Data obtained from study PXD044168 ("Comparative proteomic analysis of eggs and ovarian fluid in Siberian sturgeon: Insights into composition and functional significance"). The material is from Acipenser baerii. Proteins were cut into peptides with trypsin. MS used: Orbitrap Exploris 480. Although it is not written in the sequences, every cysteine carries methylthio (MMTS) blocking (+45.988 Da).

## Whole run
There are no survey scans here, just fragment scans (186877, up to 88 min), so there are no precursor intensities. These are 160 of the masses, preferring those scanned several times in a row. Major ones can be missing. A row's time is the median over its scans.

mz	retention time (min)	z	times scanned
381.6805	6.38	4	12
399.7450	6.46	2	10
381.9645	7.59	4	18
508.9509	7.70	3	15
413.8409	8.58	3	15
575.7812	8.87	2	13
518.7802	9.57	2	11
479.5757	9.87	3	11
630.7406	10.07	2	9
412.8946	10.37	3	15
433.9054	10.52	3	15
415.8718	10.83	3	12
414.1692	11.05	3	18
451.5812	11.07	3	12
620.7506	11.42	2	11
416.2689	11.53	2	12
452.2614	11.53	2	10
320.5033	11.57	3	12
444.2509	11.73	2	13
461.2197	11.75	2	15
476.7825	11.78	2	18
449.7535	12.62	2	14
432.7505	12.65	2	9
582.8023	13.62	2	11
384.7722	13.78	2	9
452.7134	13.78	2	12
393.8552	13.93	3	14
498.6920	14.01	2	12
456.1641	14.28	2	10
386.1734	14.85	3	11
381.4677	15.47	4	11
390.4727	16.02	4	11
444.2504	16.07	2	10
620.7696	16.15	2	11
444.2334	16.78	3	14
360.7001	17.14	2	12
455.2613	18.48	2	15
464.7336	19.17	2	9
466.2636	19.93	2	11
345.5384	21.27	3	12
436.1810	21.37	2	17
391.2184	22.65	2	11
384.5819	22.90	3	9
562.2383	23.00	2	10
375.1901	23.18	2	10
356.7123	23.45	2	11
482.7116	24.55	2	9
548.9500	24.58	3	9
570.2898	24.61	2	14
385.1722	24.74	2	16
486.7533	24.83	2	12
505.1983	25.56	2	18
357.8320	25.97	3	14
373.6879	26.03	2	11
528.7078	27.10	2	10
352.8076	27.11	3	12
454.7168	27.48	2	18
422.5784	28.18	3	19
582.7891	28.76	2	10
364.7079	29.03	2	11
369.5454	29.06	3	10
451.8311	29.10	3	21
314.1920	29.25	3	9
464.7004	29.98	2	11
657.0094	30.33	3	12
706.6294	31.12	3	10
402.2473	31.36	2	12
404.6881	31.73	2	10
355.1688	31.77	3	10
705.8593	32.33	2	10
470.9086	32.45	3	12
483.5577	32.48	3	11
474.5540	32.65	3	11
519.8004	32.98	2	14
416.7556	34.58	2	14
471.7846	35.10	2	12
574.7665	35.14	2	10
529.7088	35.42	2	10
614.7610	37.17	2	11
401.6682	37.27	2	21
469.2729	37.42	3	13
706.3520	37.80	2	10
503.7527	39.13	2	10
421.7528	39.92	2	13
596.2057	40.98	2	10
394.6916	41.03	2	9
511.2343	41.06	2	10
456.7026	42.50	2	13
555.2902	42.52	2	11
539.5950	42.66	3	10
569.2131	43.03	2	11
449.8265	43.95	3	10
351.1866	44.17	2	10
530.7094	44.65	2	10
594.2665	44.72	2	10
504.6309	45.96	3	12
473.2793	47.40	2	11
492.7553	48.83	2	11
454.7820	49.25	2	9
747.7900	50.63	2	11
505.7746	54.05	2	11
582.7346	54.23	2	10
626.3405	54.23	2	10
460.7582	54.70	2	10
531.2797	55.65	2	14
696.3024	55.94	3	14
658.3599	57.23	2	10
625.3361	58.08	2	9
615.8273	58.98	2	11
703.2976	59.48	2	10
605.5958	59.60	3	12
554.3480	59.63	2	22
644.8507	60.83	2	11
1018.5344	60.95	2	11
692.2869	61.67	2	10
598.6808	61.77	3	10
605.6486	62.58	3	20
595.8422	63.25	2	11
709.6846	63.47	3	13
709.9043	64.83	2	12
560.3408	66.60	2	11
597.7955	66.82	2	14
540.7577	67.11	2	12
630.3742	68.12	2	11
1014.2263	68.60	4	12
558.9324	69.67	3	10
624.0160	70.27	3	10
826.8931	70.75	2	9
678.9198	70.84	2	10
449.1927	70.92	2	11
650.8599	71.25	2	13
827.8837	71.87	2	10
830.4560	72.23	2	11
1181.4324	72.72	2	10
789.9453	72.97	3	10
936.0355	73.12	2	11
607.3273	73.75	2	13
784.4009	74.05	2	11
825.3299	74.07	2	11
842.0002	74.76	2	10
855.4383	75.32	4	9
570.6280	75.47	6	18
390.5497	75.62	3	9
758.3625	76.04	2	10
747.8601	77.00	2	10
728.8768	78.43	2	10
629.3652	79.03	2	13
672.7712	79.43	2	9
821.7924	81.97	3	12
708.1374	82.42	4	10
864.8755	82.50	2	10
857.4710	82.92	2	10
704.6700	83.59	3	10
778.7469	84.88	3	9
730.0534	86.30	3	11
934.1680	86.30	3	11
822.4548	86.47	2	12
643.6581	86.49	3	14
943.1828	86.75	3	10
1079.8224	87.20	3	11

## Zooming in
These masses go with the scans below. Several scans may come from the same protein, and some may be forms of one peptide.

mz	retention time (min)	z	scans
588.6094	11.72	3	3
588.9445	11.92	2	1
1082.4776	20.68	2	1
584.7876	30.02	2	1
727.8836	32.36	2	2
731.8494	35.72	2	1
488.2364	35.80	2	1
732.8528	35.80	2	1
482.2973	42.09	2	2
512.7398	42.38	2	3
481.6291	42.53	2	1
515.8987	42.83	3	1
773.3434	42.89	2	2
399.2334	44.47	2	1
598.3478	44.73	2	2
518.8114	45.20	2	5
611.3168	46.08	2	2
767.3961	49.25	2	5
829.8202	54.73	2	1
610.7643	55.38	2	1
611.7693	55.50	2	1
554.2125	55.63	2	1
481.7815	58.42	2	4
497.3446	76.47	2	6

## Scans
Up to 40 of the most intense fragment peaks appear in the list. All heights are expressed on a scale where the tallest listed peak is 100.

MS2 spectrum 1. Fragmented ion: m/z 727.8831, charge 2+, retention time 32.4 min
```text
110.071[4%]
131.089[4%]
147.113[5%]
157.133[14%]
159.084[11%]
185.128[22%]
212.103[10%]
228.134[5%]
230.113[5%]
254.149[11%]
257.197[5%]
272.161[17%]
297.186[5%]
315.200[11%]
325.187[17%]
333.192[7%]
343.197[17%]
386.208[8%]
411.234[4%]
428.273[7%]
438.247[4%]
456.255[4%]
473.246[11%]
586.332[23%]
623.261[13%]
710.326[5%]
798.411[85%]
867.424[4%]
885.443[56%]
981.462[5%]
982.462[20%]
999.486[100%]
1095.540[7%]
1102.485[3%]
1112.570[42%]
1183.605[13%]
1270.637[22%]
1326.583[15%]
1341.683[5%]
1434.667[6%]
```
Peak labels: 999.486 (y10); 798.411 (y8); 885.443 (y9); 1112.570 (y11); 586.332 (y6); 1270.637 (y13); 185.128 (b2); 982.462 (y10-NH3); 272.161 (b3); 343.197 (b4); 325.187 (b4-H2O); 157.133 (a2); 1183.605 (b13); 254.149 (b3-H2O); 315.200 (a4); 473.246 (y5); 212.103 (int(GGP)); 1095.540 (y11-NH3); 1341.683 (y14); 230.113 (int(ASA)); 228.134 (int(LN)); 867.424 (y9-H2O)
Best hit: IASALNSPDLSGGPR - very high, 99%
Source protein: a variant or close relative of Uncharacterized protein (AOXY_G11032, A0AAD8G467, Acipenser oxyrinchus)

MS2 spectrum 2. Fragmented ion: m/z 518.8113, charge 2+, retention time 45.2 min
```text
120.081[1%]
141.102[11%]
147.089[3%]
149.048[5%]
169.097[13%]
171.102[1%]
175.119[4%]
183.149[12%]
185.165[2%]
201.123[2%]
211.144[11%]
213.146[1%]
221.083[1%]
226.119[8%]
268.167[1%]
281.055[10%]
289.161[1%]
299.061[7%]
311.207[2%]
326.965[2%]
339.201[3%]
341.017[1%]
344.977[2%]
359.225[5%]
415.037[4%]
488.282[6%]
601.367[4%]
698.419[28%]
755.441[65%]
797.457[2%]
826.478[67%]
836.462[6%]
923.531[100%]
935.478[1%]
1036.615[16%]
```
Peak labels: 923.531 (y9); 826.478 (y8); 755.441 (y7); 698.419 (y6); 1036.615 (precursor); 169.097 (int(PA)); 183.149 (a2); 141.102 (int(PA-CO)); 211.144 (b2); 226.119 (int(PAG)); 488.282 (y4); 601.367 (y5); 175.119 (y1); 339.201 (b4); 311.207 (a4); 268.167 (int(GPI))
Best hit: LPAGPIEALR - very high, 99%
Source protein: Uncharacterized protein (AOXY_G11032, A0AAD8G467, Acipenser oxyrinchus)

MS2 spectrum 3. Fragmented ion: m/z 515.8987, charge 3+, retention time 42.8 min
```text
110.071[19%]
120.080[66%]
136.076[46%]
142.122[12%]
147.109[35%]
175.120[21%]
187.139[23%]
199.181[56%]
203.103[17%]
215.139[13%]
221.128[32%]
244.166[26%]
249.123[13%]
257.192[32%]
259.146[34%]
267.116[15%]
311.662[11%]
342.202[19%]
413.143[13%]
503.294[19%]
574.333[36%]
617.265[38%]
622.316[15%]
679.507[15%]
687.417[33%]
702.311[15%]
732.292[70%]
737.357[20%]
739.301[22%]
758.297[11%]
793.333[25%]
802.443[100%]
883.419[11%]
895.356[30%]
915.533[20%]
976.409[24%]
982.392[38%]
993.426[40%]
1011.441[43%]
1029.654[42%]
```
Peak labels: 732.292 (y6); 120.080 (F immonium); 136.076 (Y immonium); 617.265 (y5); 982.392 (y8); 895.356 (y7); 175.120 (y1); 110.071 (H immonium); 215.139 (b2)
Best hit: ITFTTSYN(deam)GCHVR - very high, 99%
Source protein: Uncharacterized protein (AOXY_G11032, A0AAD8G467, Acipenser oxyrinchus)

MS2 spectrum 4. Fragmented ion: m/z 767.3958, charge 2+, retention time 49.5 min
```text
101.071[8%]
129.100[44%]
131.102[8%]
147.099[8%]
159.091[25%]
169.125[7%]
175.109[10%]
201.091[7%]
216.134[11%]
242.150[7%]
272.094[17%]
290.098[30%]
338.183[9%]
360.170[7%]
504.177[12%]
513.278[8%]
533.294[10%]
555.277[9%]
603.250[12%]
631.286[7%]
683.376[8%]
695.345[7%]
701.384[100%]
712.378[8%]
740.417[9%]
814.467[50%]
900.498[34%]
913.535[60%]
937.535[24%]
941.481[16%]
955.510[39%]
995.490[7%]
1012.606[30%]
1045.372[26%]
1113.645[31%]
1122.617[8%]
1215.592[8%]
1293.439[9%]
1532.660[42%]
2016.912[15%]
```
Peak labels: 701.384 (y7); 913.535 (y9); 814.467 (y8); 1113.645 (y11); 290.098 (b3); 1012.606 (y10); 504.177 (b5-H2O); 603.250 (b6-H2O); 533.294 (y5); 555.277 (int(PAGSLE)); 683.376 (y7-H2O)
Best hit: SSN(deam)MTVVLPAGSLEK - high, 95%
Source protein: Uncharacterized protein (AOXY_G11032, A0AAD8G467, Acipenser oxyrinchus)

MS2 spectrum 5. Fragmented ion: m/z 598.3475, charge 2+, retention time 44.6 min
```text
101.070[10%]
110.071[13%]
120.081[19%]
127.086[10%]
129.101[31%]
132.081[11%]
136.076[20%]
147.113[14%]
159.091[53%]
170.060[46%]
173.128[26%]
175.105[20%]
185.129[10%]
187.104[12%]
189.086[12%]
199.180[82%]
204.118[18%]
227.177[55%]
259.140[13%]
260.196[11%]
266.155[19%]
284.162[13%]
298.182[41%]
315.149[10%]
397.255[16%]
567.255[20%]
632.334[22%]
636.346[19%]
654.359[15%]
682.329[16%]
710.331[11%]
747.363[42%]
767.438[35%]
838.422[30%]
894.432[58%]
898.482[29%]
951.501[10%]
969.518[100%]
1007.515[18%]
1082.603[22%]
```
Peak labels: 969.518 (y8); 199.180 (a2); 227.177 (b2); 767.438 (y6); 898.482 (y7); 1082.603 (y9); 636.346 (y5-H2O); 397.255 (y3); 654.359 (y5); 110.071 (H immonium); 260.196 (y2); 101.070 (Q immonium); 951.501 (y8-H2O)
Best hit: LLAMLEQHKI - very high, 99%
Source protein: Platelet-activating factor acetylhydrolase IB subunit alpha1 (PAFAH1B3, A0AAD8CQR0, Acipenser oxyrinchus)

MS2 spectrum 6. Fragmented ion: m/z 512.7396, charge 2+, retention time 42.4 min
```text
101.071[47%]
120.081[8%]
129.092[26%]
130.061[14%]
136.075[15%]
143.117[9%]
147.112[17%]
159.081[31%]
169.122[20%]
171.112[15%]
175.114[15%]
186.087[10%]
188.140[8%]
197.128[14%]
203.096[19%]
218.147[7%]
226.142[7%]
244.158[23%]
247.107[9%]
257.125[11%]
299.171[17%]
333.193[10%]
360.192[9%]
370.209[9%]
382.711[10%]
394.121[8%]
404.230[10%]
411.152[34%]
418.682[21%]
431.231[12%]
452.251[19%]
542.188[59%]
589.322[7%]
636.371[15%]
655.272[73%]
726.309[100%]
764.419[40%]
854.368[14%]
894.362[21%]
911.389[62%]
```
Peak labels: 726.309 (y6); 655.272 (y5); 911.389 (y8); 542.188 (y4); 101.071 (Q immonium); 411.152 (y3); 418.682 (y7-H2O(2+)); 894.362 (y8-NH3); 299.171 (b3); 171.112 (b2); 854.368 (y7); 257.125 (int(GQA)); 186.087 (int(GQ)); 370.209 (b4); 143.117 (a2); 394.121 (y3-NH3)
Best hit: LGQALMSCR - very high, 99%
Source protein: Uncharacterized protein (AOXY_G11032, A0AAD8G467, Acipenser oxyrinchus)

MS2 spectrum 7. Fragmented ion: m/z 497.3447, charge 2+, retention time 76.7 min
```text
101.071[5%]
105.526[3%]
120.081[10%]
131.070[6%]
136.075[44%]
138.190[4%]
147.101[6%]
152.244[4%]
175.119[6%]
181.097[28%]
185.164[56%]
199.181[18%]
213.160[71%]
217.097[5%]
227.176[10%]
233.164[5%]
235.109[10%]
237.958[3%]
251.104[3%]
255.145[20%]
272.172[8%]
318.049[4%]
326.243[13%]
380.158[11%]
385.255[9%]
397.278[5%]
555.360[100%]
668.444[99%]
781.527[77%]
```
Peak labels: 555.360 (y5); 668.444 (y6); 781.527 (y7); 213.160 (b2); 185.164 (a2); 255.145 (y2-NH3); 199.181 (int(LI-CO)); 326.243 (b3); 227.176 (int(LI)); 385.255 (y3); 272.172 (y2); 175.119 (y1); 397.278 (int(LILG))
Best hit: VLILGLLPR - very high, 99%
Source protein: Platelet-activating factor acetylhydrolase IB subunit alpha1 (PAFAH1B3, A0AAD8CQR0, Acipenser oxyrinchus)

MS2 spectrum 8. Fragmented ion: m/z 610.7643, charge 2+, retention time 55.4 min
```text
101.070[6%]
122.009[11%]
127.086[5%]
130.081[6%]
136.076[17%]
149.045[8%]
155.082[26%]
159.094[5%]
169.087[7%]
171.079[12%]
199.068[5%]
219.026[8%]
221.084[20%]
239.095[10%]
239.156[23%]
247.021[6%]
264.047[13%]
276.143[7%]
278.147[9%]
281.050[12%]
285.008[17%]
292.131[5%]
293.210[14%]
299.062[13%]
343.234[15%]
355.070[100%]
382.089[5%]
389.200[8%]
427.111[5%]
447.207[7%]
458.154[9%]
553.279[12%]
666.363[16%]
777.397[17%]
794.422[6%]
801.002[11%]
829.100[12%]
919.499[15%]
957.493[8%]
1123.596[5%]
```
Peak labels: 136.076 (Y immonium); 777.397 (y6-NH3); 666.363 (y5); 264.047 (b2); 553.279 (y4); 122.009 (a1); 389.200 (y6-NH3(2+)); 957.493 (y7); 794.422 (y6); 101.070 (Q immonium); 247.021 (b2-NH3); 427.111 (b3)
Best hit: CNYQLFQMK - very high, 99%
Source protein: Uncharacterized protein (AOXY_G11032, A0AAD8G467, Acipenser oxyrinchus)

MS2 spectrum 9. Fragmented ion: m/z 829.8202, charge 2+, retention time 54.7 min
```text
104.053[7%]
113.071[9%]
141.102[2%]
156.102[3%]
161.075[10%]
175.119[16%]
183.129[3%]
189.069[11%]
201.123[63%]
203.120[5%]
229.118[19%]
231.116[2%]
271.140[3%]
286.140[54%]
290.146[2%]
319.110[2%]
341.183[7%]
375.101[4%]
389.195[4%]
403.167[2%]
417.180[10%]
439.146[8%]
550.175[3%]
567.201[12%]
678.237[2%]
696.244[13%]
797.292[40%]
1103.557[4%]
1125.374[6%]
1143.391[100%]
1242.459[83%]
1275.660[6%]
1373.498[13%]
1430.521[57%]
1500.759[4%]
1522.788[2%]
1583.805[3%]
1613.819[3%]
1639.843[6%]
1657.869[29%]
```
Peak labels: 1242.459 (y9); 201.123 (a2); 1430.521 (y11); 286.140 (b3); 229.118 (b2); 175.119 (y1); 1373.498 (y10); 189.069 (int(GM)); 417.180 (b4); 161.075 (int(GM-CO)); 104.053 (M immonium); 290.146 (y2)
Best hit: VEGMCEEEMREDR - low, 45%
Source protein: Polyhomeotic-like protein 3 (EOD39_0574, A0A444TZ61, Acipenser ruthenus), if the peptide is right

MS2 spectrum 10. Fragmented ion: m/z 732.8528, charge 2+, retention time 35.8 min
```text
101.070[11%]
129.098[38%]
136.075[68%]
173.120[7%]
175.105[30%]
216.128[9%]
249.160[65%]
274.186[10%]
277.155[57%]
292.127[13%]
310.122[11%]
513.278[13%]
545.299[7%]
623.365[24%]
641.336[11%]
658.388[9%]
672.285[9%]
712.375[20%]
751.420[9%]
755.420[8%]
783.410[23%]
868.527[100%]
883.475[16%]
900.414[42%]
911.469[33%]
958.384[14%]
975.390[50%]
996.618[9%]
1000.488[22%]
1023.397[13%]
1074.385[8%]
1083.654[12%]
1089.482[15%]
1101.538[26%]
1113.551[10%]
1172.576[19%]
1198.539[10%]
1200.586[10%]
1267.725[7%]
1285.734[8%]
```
Peak labels: 136.075 (Y immonium); 900.414 (y7); 623.365 (y5); 292.127 (b3); 101.070 (a2); 751.420 (y6)
Best hit: AGYATVCQPIHTR isolated at M+2 - moderate, 70%
Source protein: Platelet-activating factor acetylhydrolase IB subunit alpha1 (PAFAH1B3, A0AAD8CQR0, Acipenser oxyrinchus), if the peptide is right

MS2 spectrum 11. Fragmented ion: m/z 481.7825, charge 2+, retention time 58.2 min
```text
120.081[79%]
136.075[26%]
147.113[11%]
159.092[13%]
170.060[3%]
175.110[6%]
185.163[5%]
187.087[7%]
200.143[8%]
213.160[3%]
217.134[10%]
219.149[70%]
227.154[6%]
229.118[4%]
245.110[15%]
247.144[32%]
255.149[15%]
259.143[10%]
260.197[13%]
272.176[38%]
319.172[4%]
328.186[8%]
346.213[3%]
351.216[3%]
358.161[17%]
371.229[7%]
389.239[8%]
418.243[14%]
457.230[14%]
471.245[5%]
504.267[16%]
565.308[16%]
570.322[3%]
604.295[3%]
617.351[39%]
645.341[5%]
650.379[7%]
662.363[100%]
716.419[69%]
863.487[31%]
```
Peak labels: 120.081 (F immonium); 219.149 (a2); 716.419 (y6); 617.351 (y5); 247.144 (b2); 863.487 (y7); 358.161 (int(LDE)); 504.267 (y4); 457.230 (int(VLDE)); 260.197 (y2); 147.113 (y1); 389.239 (y3); 328.186 (int(VLD)); 371.229 (y3-H2O); 185.163 (int(VL-CO)); 471.245 (int(LDEL)); 229.118 (int(LD)); 213.160 (int(VL)); 346.213 (b3)
Best hit: VFVLDELK - very high, 99%
Source protein: Uncharacterized protein (AOXY_G11032, A0AAD8G467, Acipenser oxyrinchus)

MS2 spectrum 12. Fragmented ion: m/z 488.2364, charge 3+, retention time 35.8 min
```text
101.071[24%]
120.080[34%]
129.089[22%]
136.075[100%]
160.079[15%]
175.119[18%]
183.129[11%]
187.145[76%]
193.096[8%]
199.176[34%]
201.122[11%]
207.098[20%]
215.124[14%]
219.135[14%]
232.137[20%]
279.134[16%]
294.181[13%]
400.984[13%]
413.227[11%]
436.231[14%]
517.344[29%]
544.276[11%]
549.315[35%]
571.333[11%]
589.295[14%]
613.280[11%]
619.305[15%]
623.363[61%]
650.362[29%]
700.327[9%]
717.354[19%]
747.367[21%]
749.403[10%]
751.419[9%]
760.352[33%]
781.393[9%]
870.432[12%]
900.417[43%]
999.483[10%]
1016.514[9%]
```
Peak labels: 136.075 (Y immonium); 623.363 (y5); 900.417 (y7); 101.071 (a2); 175.119 (y1); 413.227 (y3); 999.483 (y8); 751.419 (y6)
Best hit: AGYATVCQPIHTR - very high, 99%
Source protein: Platelet-activating factor acetylhydrolase IB subunit alpha1 (PAFAH1B3, A0AAD8CQR0, Acipenser oxyrinchus)

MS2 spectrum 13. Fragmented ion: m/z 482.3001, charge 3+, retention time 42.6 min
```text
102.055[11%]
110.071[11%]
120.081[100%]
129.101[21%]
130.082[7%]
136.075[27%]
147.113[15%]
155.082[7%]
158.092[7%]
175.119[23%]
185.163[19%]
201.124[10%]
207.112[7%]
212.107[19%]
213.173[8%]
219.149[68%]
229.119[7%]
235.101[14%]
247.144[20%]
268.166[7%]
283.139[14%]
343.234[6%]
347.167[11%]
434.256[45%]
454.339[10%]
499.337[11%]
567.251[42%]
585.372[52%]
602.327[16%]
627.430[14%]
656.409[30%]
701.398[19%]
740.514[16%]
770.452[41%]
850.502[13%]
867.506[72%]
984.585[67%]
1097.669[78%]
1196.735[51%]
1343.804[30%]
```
Peak labels: 120.081 (F immonium); 1097.669 (y9); 219.149 (a2); 984.585 (y8); 1196.735 (y10); 1343.804 (y11); 129.101 (y1-H2O); 247.144 (b2); 740.514 (y6); 147.113 (y1); 627.430 (y5); 499.337 (y4); 102.055 (E immonium); 201.124 (int(LD-CO)); 229.119 (int(LD)); 343.234 (y3)
Best hit: VFVLDELKRPVK isolated at M+2 - very high, 99%
Source protein: Uncharacterized protein (AOXY_G11032, A0AAD8G467, Acipenser oxyrinchus)

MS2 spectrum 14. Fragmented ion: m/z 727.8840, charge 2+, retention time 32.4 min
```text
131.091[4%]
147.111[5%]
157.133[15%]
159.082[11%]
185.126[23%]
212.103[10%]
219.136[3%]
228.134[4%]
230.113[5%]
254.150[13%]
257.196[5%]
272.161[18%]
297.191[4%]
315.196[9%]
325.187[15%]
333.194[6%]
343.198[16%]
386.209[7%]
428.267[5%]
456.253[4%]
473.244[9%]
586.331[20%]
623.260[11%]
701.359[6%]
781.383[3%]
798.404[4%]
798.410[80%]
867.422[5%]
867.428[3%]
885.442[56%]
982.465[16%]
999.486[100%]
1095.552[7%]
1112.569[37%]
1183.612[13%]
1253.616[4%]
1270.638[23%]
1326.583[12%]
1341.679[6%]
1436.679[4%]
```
Same precursor as scan 1 and at about the same time. Shared peaks include that scan's y5, y6, y8, y9, y10, y11, y13 and y14.
Peak labels: 999.486 (y10); 798.410 (y8); 885.442 (y9); 1112.569 (y11); 185.126 (b2); 1270.638 (y13); 586.331 (y6); 272.161 (b3); 343.198 (b4); 982.465 (y10-NH3); 157.133 (a2); 325.187 (b4-H2O); 254.150 (b3-H2O); 212.103 (int(GGP)); 473.244 (y5); 1095.552 (y11-NH3); 1341.679 (y14); 701.359 (y7); 230.113 (int(ASA)); 228.134 (int(LN)); 1253.616 (y13-NH3); 781.383 (y8-NH3); 867.428 (y9-H2O)
Best hit: IASALNSPDLSGGPR - very high, 99%
Source protein: a variant or close relative of Uncharacterized protein (AOXY_G11032, A0AAD8G467, Acipenser oxyrinchus)

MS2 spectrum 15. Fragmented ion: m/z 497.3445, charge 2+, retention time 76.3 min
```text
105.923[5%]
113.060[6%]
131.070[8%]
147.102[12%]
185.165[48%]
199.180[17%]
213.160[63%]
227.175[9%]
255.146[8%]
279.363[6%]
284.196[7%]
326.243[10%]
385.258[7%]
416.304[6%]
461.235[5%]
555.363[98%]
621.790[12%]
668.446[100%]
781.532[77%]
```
The same precursor as scan 7 and at about the same time. Shared peaks include scan 7's b2, b3, y3, y5, y6 and y7.
Peak labels: 668.446 (y6); 555.363 (y5); 781.532 (y7); 213.160 (b2); 185.165 (a2); 199.180 (int(LI-CO)); 326.243 (b3); 227.175 (int(LI)); 255.146 (y2-NH3); 284.196 (int(ILG)); 385.258 (y3)
Best hit: VLILGLLPR - very high, 99%
Source protein: Platelet-activating factor acetylhydrolase IB subunit alpha1 (PAFAH1B3, A0AAD8CQR0, Acipenser oxyrinchus)

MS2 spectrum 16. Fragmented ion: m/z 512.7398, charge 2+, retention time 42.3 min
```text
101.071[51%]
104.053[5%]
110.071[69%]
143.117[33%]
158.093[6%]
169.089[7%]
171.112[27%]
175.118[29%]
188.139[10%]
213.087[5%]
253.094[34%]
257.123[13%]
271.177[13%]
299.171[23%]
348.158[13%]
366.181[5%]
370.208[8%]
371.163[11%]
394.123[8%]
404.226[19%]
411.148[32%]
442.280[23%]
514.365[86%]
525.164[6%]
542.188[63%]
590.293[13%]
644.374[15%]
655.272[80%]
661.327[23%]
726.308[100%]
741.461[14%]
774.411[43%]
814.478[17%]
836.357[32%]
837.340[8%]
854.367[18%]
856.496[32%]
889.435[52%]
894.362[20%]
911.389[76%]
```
The same precursor as scan 6 and at about the same time. Recurring here: scan 6's b3, b4, y3, y4, y5, y6, y7 and y8.
Peak labels: 726.308 (y6); 655.272 (y5); 911.389 (y8); 542.188 (y4); 101.071 (Q immonium); 143.117 (a2); 411.148 (y3); 836.357 (y7-H2O); 175.118 (y1); 171.112 (b2); 299.171 (b3); 894.362 (y8-NH3); 854.367 (y7); 271.177 (a3); 257.123 (int(GQA)); 370.208 (b4); 394.123 (y3-NH3); 837.340 (y7-NH3); 158.093 (y1-NH3); 525.164 (y4-NH3); 104.053 (M immonium)
Best hit: LGQALMSCR - very high, 99%
Source protein: Uncharacterized protein (AOXY_G11032, A0AAD8G467, Acipenser oxyrinchus)

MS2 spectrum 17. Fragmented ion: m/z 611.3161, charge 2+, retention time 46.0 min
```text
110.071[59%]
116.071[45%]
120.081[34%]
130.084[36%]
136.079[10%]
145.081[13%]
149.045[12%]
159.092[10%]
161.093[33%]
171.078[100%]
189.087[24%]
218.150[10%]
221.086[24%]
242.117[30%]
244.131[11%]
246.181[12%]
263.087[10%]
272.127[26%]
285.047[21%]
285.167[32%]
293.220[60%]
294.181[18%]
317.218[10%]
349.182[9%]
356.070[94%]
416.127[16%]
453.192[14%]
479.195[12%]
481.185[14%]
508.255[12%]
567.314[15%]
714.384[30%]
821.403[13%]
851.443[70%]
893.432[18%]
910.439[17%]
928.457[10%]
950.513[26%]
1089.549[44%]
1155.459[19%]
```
Peak labels: 851.443 (y7); 110.071 (H immonium); 130.084 (y1-NH3); 120.081 (F immonium); 714.384 (y6); 950.513 (y8); 272.127 (b3); 294.181 (y2); 910.439 (b9-H2O); 567.314 (y5); 508.255 (b5); 244.131 (a3); 928.457 (b9); 349.182 (y6-NH3(2+))
Best hit: N(deam)GVVHFTTAFK - high, 95%
Source protein: Uncharacterized protein (AOXY_G11032, A0AAD8G467, Acipenser oxyrinchus)

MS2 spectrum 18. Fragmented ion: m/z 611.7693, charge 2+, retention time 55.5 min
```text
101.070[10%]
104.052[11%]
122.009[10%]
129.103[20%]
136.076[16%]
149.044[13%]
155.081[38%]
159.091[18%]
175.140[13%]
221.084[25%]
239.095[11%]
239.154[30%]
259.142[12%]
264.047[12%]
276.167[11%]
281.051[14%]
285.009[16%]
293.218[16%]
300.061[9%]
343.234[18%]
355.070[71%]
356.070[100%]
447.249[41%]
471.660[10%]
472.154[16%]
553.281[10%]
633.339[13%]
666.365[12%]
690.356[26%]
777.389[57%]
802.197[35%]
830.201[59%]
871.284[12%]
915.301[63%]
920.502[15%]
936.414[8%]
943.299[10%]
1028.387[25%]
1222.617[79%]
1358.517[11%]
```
Peak labels: 777.389 (y6-NH3); 129.103 (y1-H2O); 136.076 (Y immonium); 264.047 (b2); 666.365 (y5); 104.052 (M immonium); 553.281 (y4); 101.070 (Q immonium); 122.009 (a1)
Best hit: CNYQLFQMK isolated at M+2 - moderate, 65%
Source protein: Uncharacterized protein (AOXY_G11032, A0AAD8G467, Acipenser oxyrinchus), if the peptide is right

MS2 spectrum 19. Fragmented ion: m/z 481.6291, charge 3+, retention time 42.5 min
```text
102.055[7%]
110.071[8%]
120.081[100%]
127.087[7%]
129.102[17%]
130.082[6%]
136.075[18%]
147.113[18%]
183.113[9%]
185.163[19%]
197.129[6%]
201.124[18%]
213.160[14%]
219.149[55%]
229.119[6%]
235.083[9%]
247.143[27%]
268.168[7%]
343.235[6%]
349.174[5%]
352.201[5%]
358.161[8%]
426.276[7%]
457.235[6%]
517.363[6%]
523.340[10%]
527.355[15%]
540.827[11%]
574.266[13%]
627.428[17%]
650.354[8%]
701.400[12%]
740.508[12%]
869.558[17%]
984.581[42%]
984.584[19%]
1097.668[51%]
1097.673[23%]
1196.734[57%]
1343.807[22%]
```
Against scan 11, the neutral mass is about 480.32 Da heavier. The peaks in common include that scan's b2 and y1. Shifted by that mass: scan 11's y2 to 740.508 (y6 here), y3 to 869.558 (y7 here), y4 to 984.584 (y8 here), y5 to 1097.668 (y9 here), y6 to 1196.734 (y10 here).
Peak labels: 120.081 (F immonium); 1196.734 (y10); 219.149 (a2); 1097.668 (y9); 247.143 (b2); 1343.807 (y11); 984.584 (y8); 201.124 (int(LD-CO)); 147.113 (y1); 869.558 (y7); 129.102 (y1-H2O); 627.428 (y5); 213.160 (int(VL)); 740.508 (y6); 540.827 (y9-NH3(2+)); 358.161 (int(LDE)); 102.055 (E immonium); 426.276 (y7-H2O(2+)); 197.129 (int(PV)); 229.119 (int(LD)); 343.235 (y3)
Best hit: VFVLDELKRPVK - very high, 99%
Source protein: Uncharacterized protein (AOXY_G11032, A0AAD8G467, Acipenser oxyrinchus)

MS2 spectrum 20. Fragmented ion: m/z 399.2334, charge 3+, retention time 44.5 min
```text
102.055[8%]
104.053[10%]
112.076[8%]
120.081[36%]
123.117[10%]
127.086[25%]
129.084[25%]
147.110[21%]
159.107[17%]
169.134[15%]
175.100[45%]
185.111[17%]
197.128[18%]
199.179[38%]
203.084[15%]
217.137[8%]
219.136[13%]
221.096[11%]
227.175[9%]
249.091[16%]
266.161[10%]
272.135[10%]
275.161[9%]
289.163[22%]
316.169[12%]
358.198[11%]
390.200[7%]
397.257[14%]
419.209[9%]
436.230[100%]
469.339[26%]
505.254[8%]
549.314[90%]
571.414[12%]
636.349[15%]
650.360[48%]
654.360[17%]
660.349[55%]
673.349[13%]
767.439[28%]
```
Same neutral mass as scan 5, in a different charge state and at about the same time. The peaks in common include scan 5's b2, y3, y5 and y6.
Peak labels: 199.179 (a2); 767.439 (y6); 654.360 (y5); 636.349 (y5-H2O); 397.257 (y3); 104.053 (M immonium); 227.175 (b2); 102.055 (E immonium)
Best hit: LLAMLEQHKI - high, 90%
Source protein: Platelet-activating factor acetylhydrolase IB subunit alpha1 (PAFAH1B3, A0AAD8CQR0, Acipenser oxyrinchus)

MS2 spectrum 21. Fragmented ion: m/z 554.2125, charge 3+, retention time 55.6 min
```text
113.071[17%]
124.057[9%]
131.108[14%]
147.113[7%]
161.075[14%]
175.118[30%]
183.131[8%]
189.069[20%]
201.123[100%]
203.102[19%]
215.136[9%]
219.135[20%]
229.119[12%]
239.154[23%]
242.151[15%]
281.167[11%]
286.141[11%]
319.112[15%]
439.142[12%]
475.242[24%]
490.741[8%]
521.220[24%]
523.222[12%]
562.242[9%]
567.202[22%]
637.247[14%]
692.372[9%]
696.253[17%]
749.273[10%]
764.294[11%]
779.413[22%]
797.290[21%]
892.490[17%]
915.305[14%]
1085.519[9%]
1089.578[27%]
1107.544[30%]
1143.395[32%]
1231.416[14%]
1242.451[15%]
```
Peak labels: 201.123 (a2); 175.118 (y1); 1242.451 (y9); 229.119 (b2); 286.141 (b3)
Best hit: VEGMCEEEMREDR isolated at M+2 - low, 45%
Source protein: Polyhomeotic-like protein 3 (EOD39_0574, A0A444TZ61, Acipenser ruthenus), if the peptide is right

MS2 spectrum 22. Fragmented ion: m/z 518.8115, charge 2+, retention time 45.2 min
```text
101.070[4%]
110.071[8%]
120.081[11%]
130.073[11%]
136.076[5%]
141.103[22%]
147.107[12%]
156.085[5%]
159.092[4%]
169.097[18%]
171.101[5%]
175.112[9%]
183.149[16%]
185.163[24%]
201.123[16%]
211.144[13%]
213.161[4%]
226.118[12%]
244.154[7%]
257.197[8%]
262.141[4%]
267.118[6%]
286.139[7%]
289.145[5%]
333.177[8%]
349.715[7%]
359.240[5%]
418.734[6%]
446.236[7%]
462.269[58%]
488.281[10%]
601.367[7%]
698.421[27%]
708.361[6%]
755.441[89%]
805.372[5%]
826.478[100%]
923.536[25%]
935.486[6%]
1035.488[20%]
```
Same precursor as scan 2 and at about the same time. Recurring here: that scan's b2, y4, y5, y6, y7, y8 and y9.
Peak labels: 826.478 (y8); 755.441 (y7); 462.269 (y9(2+)); 698.421 (y6); 923.536 (y9); 141.103 (int(PA-CO)); 169.097 (int(PA)); 183.149 (a2); 211.144 (b2); 226.118 (int(PAG)); 488.281 (y4); 349.715 (y6(2+)); 601.367 (y5); 359.240 (y3)
Best hit: LPAGPIEALR - very high, 99%
Source protein: Uncharacterized protein (AOXY_G11032, A0AAD8G467, Acipenser oxyrinchus)

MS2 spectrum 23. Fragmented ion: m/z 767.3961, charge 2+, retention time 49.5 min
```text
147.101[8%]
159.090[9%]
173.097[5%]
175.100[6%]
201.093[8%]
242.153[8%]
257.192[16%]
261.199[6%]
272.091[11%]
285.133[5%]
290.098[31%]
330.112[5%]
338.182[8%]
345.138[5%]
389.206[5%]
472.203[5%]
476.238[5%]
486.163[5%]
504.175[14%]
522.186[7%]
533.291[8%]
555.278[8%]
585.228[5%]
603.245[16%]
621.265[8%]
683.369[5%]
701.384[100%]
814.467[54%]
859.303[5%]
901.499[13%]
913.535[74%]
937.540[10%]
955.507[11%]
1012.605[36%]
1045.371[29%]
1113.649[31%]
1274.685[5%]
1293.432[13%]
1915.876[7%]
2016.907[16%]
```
Same precursor as scan 4 and at about the same time. The peaks in common include that scan's b3, y5, y7, y8, y9, y10 and y11.
Peak labels: 701.384 (y7); 913.535 (y9); 814.467 (y8); 1012.605 (y10); 290.098 (b3); 1113.649 (y11); 603.245 (b6-H2O); 504.175 (b5-H2O); 272.091 (b3-H2O); 555.278 (int(PAGSLE)); 533.291 (y5); 522.186 (b5); 683.369 (y7-H2O)
Best hit: SSN(deam)MTVVLPAGSLEK - high, 95%
Source protein: Uncharacterized protein (AOXY_G11032, A0AAD8G467, Acipenser oxyrinchus)

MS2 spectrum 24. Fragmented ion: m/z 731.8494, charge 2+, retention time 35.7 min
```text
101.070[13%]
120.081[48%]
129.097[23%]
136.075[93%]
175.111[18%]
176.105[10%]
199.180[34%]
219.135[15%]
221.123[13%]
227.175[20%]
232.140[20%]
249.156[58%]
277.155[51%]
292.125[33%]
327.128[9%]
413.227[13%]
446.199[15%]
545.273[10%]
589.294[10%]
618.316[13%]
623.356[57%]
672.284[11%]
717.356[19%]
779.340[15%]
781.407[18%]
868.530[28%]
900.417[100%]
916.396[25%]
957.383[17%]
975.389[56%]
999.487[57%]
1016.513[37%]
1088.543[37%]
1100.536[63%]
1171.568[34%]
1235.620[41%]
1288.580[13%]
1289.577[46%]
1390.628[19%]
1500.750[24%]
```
Same neutral mass as scan 12, at another charge and at about the same time. The peaks in common include scan 12's y3, y5, y7 and y8.
Peak labels: 900.417 (y7); 136.075 (Y immonium); 1100.536 (y9); 623.356 (y5); 999.487 (y8); 1171.568 (y10); 292.125 (b3); 446.199 (b5-H2O); 1288.580 (b12); 101.070 (a2); 413.227 (y3); 545.273 (b6-H2O)
Best hit: AGYATVCQPIHTR - very high, 99%
Source protein: Platelet-activating factor acetylhydrolase IB subunit alpha1 (PAFAH1B3, A0AAD8CQR0, Acipenser oxyrinchus)

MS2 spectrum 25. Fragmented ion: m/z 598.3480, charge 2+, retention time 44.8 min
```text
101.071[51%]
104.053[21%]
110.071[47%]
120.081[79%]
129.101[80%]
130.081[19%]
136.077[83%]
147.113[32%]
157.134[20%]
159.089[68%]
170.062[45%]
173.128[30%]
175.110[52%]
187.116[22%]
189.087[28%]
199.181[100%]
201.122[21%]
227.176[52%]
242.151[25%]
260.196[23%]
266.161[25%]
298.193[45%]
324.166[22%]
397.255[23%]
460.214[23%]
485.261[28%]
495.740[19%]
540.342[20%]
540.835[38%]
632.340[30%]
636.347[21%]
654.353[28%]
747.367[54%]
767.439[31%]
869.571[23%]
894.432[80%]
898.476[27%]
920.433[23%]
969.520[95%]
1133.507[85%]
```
Same precursor as scan 5 and at about the same time. The peaks in common include scan 5's b2, y2, y3, y5, y6, y7 and y8.
Peak labels: 199.181 (a2); 969.520 (y8); 227.176 (b2); 101.071 (Q immonium); 110.071 (H immonium); 767.439 (y6); 485.261 (y8(2+)); 654.353 (y5); 898.476 (y7); 260.196 (y2); 397.255 (y3); 636.347 (y5-H2O); 104.053 (M immonium)
Best hit: LLAMLEQHKI - very high, 99%
Source protein: Platelet-activating factor acetylhydrolase IB subunit alpha1 (PAFAH1B3, A0AAD8CQR0, Acipenser oxyrinchus)

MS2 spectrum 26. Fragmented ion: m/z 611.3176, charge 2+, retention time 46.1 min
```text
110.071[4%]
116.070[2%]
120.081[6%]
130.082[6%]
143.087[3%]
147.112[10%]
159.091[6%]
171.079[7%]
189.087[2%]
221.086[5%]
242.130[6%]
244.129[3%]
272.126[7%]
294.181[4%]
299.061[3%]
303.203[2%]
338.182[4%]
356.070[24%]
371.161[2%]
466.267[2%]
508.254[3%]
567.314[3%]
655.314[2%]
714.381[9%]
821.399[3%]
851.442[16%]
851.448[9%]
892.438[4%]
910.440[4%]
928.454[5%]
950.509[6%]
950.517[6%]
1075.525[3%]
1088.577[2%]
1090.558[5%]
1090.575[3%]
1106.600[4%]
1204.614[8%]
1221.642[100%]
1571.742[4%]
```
The same precursor as scan 17 and at about the same time. Recurring here: scan 17's b3, b5, b9, y2, y5, y6, y7 and y8.
Peak labels: 851.442 (y7); 147.112 (y1); 714.381 (y6); 272.126 (b3); 950.509 (y8); 120.081 (F immonium); 928.454 (b9); 1106.600 (y10); 910.440 (b9-H2O); 110.071 (H immonium); 294.181 (y2); 508.254 (b5); 567.314 (y5); 1075.525 (b10); 244.129 (a3); 655.314 (b6); 1088.577 (y10-H2O); 466.267 (y4)
Best hit: N(deam)GVVHFTTAFK - very high, 99%
Source protein: Uncharacterized protein (AOXY_G11032, A0AAD8G467, Acipenser oxyrinchus)

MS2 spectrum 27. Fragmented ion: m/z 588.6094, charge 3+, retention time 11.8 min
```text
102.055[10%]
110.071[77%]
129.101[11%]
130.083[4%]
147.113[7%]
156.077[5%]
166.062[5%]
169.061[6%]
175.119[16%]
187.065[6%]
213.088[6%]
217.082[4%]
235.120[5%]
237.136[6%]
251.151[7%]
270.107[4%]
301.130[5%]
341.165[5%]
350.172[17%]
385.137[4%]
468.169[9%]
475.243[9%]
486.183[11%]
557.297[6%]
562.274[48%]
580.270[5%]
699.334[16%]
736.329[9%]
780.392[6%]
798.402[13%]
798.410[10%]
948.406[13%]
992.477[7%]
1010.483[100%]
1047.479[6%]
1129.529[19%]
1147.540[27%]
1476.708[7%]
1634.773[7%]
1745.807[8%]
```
Peak labels: 1010.483 (y8); 110.071 (H immonium); 562.274 (y4); 1147.540 (y9); 1129.529 (y9-H2O); 350.172 (y5(2+)); 175.119 (y1); 699.334 (y5); 798.402 (y6); 948.406 (b9-H2O); 486.183 (b5-H2O); 102.055 (a1); 475.243 (y3); 736.329 (b7-H2O); 1634.773 (y14); 1476.708 (y12); 251.151 (int(LH)); 992.477 (y8-H2O); 780.392 (y6-H2O); 1047.479 (b10-H2O); 169.061 (b2-H2O); 213.088 (int(PD)); 237.136 (int(VH)); 301.130 (int(YH)); 235.120 (int(HP)); 341.165 (y5-H2O(2+)); 270.107 (b3-H2O); 385.137 (b4-H2O); 217.082 (int(TD))
Best hit: EGTDTLHPDVHSYHR - very high, 99%
Source protein: a variant or close relative of Uncharacterized protein (AOXY_G11032, A0AAD8G467, Acipenser oxyrinchus)

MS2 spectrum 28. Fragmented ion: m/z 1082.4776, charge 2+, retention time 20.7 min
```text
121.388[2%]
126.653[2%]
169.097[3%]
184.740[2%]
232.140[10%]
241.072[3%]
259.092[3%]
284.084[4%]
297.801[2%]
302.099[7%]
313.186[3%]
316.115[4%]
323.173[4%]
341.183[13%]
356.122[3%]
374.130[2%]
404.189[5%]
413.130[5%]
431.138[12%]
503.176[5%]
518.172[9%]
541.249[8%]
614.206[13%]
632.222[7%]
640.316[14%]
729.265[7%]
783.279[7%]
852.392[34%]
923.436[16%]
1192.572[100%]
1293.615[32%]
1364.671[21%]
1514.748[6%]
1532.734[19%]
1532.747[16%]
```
Peak labels: 1192.572 (y12); 852.392 (y8); 1293.615 (y13); 1364.671 (y14); 923.436 (y9); 1532.747 (y16); 640.316 (y6); 614.206 (b6-H2O); 341.183 (int(PAAT)); 431.138 (b4); 232.140 (y2); 518.172 (b5); 541.249 (y5); 783.279 (b8-NH3); 729.265 (b7); 302.099 (int(EGD)); 632.222 (b6); 1514.748 (y16-H2O); 413.130 (b4-H2O); 404.189 (y4); 316.115 (b3); 259.092 (b2); 169.097 (int(PA)); 374.130 (int(GDSN))
Best hit: (ac)-SEGDSNPAATPTAAPDVHGDGR - very high, 99%
Source protein: Platelet-activating factor acetylhydrolase IB subunit alpha1 (PAFAH1B3, A0AAD8CQR0, Acipenser oxyrinchus)

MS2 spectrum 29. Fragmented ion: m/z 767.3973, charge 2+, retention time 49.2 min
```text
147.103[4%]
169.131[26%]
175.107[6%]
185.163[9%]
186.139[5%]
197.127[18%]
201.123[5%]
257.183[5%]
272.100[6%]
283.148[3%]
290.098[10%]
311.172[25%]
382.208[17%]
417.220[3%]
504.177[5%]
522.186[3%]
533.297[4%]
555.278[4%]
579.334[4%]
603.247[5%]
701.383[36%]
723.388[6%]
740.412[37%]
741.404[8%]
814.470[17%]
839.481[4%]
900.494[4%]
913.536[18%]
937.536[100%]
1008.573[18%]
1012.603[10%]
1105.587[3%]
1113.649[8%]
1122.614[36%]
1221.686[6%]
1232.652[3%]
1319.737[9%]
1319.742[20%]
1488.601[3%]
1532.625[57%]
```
The same precursor as scan 23 and at about the same time. Shared peaks include that scan's b3, b5, y5, y7, y8, y9, y10 and y11.
Peak labels: 701.383 (y7); 913.536 (y9); 814.470 (y8); 1012.603 (y10); 290.098 (b3); 1113.649 (y11); 603.247 (b6-H2O); 504.177 (b5-H2O); 533.297 (y5); 555.278 (int(PAGSLE)); 522.186 (b5)
Best hit: SSN(deam)MTVVLPAGSLEK - high, 90%
Source protein: Uncharacterized protein (AOXY_G11032, A0AAD8G467, Acipenser oxyrinchus)

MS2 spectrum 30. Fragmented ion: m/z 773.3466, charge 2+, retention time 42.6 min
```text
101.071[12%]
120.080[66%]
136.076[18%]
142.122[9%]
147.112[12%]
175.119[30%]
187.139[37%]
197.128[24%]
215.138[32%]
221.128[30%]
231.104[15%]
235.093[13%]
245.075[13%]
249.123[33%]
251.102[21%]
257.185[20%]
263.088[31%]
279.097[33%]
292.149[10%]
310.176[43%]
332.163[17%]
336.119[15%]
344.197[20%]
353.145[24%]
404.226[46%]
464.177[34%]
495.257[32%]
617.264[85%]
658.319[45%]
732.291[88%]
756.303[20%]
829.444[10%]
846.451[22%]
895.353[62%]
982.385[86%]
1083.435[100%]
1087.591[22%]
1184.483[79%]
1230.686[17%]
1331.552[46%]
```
Same neutral mass as scan 3, in a different charge state and at about the same time. Shared peaks include scan 3's b2, y1, y5, y6, y7 and y8.
Peak labels: 1083.435 (y9); 732.291 (y6); 982.385 (y8); 617.264 (y5); 1184.483 (y10); 120.080 (F immonium); 895.353 (y7); 1331.552 (y11); 249.123 (int(TF)); 279.097 (int(YN(deam))); 215.138 (b2); 175.119 (y1); 221.128 (int(TF-CO)); 197.128 (b2-H2O); 251.102 (int(SY)); 344.197 (b3-H2O); 136.076 (Y immonium); 336.119 (int(YN(deam)G))
Best hit: ITFTTSYN(deam)GCHVR - very high, 99%
Source protein: Uncharacterized protein (AOXY_G11032, A0AAD8G467, Acipenser oxyrinchus)

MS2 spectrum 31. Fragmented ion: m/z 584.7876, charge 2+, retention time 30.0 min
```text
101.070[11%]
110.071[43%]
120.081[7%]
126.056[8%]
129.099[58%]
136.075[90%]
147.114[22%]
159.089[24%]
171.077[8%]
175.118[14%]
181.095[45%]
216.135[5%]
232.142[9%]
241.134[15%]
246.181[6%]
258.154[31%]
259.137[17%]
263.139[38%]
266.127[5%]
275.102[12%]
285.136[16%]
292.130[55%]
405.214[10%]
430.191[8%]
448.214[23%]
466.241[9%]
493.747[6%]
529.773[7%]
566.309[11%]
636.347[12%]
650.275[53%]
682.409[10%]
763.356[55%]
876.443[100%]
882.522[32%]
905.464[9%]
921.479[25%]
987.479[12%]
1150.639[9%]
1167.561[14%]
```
Peak labels: 876.443 (y8); 136.075 (Y immonium); 763.356 (y7); 292.130 (b2); 650.275 (y6); 448.214 (y4); 1167.561 (precursor); 175.118 (y1); 987.479 (y9-NH3); 275.102 (b2-NH3); 101.070 (Q immonium); 405.214 (b3); 232.142 (y2); 493.747 (y9-H2O(2+))
Best hit: YQLLSDSEGR isolated at M+1 - very high, 99%
Source protein: Uncharacterized protein (AOXY_G11032, A0AAD8G467, Acipenser oxyrinchus)

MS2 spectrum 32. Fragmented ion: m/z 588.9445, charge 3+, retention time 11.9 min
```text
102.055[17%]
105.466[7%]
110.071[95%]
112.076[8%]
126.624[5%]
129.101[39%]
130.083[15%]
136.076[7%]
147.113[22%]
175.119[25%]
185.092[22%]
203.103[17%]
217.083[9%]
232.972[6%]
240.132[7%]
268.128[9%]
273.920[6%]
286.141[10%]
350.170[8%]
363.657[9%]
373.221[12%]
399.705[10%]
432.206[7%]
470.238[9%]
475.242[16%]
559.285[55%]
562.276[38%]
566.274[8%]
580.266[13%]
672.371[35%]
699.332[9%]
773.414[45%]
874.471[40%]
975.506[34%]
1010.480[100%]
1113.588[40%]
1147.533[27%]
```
Peak labels: 1010.480 (y8); 110.071 (H immonium); 562.276 (y4); 1147.533 (y9); 175.119 (y1); 102.055 (a1); 475.242 (y3); 399.705 (y6(2+)); 699.332 (y5); 217.083 (int(TD)); 350.170 (y5(2+)); 136.076 (Y immonium)
Best hit: EGTDTLHPDVHSYHR isolated at M+1 - very high, 99%
Source protein: a variant or close relative of Uncharacterized protein (AOXY_G11032, A0AAD8G467, Acipenser oxyrinchus)

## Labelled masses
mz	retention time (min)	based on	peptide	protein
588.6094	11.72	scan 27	EGTDTLHPDVHSYHR	a variant or close relative of Uncharacterized protein (A0AAD8G467)
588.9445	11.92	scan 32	EGTDTLHPDVHSYHR isolated at M+1	a variant or close relative of Uncharacterized protein (A0AAD8G467)
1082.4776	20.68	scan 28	(ac)-SEGDSNPAATPTAAPDVHGDGR	PAFAH1B3
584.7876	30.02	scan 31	YQLLSDSEGR isolated at M+1	Uncharacterized protein (A0AAD8G467)
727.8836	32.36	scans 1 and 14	IASALNSPDLSGGPR	a variant or close relative of Uncharacterized protein (A0AAD8G467)
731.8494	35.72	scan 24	AGYATVCQPIHTR	PAFAH1B3
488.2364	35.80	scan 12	AGYATVCQPIHTR	PAFAH1B3
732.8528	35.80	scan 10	AGYATVCQPIHTR isolated at M+2 (uncertain)	PAFAH1B3, if the peptide is right
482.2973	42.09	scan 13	VFVLDELKRPVK isolated at M+2	Uncharacterized protein (A0AAD8G467)
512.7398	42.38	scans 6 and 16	LGQALMSCR	Uncharacterized protein (A0AAD8G467)
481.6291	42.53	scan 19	VFVLDELKRPVK	Uncharacterized protein (A0AAD8G467)
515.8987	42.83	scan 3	ITFTTSYN(deam)GCHVR	Uncharacterized protein (A0AAD8G467)
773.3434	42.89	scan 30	ITFTTSYN(deam)GCHVR	Uncharacterized protein (A0AAD8G467)
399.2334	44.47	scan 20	LLAMLEQHKI	PAFAH1B3
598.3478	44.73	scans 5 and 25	LLAMLEQHKI	PAFAH1B3
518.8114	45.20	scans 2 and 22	LPAGPIEALR	Uncharacterized protein (A0AAD8G467)
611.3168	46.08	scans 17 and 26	N(deam)GVVHFTTAFK	Uncharacterized protein (A0AAD8G467)
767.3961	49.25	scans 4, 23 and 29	SSN(deam)MTVVLPAGSLEK	Uncharacterized protein (A0AAD8G467)
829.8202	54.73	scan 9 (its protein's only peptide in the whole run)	VEGMCEEEMREDR (only a guess)	Polyhomeotic-like protein 3 (A0A444TZ61), if the peptide is right (rests on one peptide)
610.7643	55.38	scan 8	CNYQLFQMK	Uncharacterized protein (A0AAD8G467)
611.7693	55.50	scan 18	CNYQLFQMK isolated at M+2 (uncertain)	Uncharacterized protein (A0AAD8G467), if the peptide is right
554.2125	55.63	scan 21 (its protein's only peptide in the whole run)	VEGMCEEEMREDR isolated at M+2 (only a guess)	Polyhomeotic-like protein 3 (A0A444TZ61), if the peptide is right (rests on one peptide)
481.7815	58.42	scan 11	VFVLDELK	Uncharacterized protein (A0AAD8G467)
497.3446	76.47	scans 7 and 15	VLILGLLPR	PAFAH1B3

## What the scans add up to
- Scans 1, 2, 3, 4, 6, 8, 11, 13, 14, 16, 17, 19, 22, 23, 26, 27, 29, 30, 31 and 32: 11 peptides of Uncharacterized protein (AOXY_G11032, A0AAD8G467, Acipenser oxyrinchus) or of its close relatives. Scan 18 may belong here too.
- Scans 5, 7, 12, 15, 20, 24, 25 and 28: 4 peptides of Platelet-activating factor acetylhydrolase IB subunit alpha1 (PAFAH1B3, A0AAD8CQR0, Acipenser oxyrinchus). These scans cover residues 2-23, 134-142 and 200-222 of its 222 residues. Scan 10 may belong here too.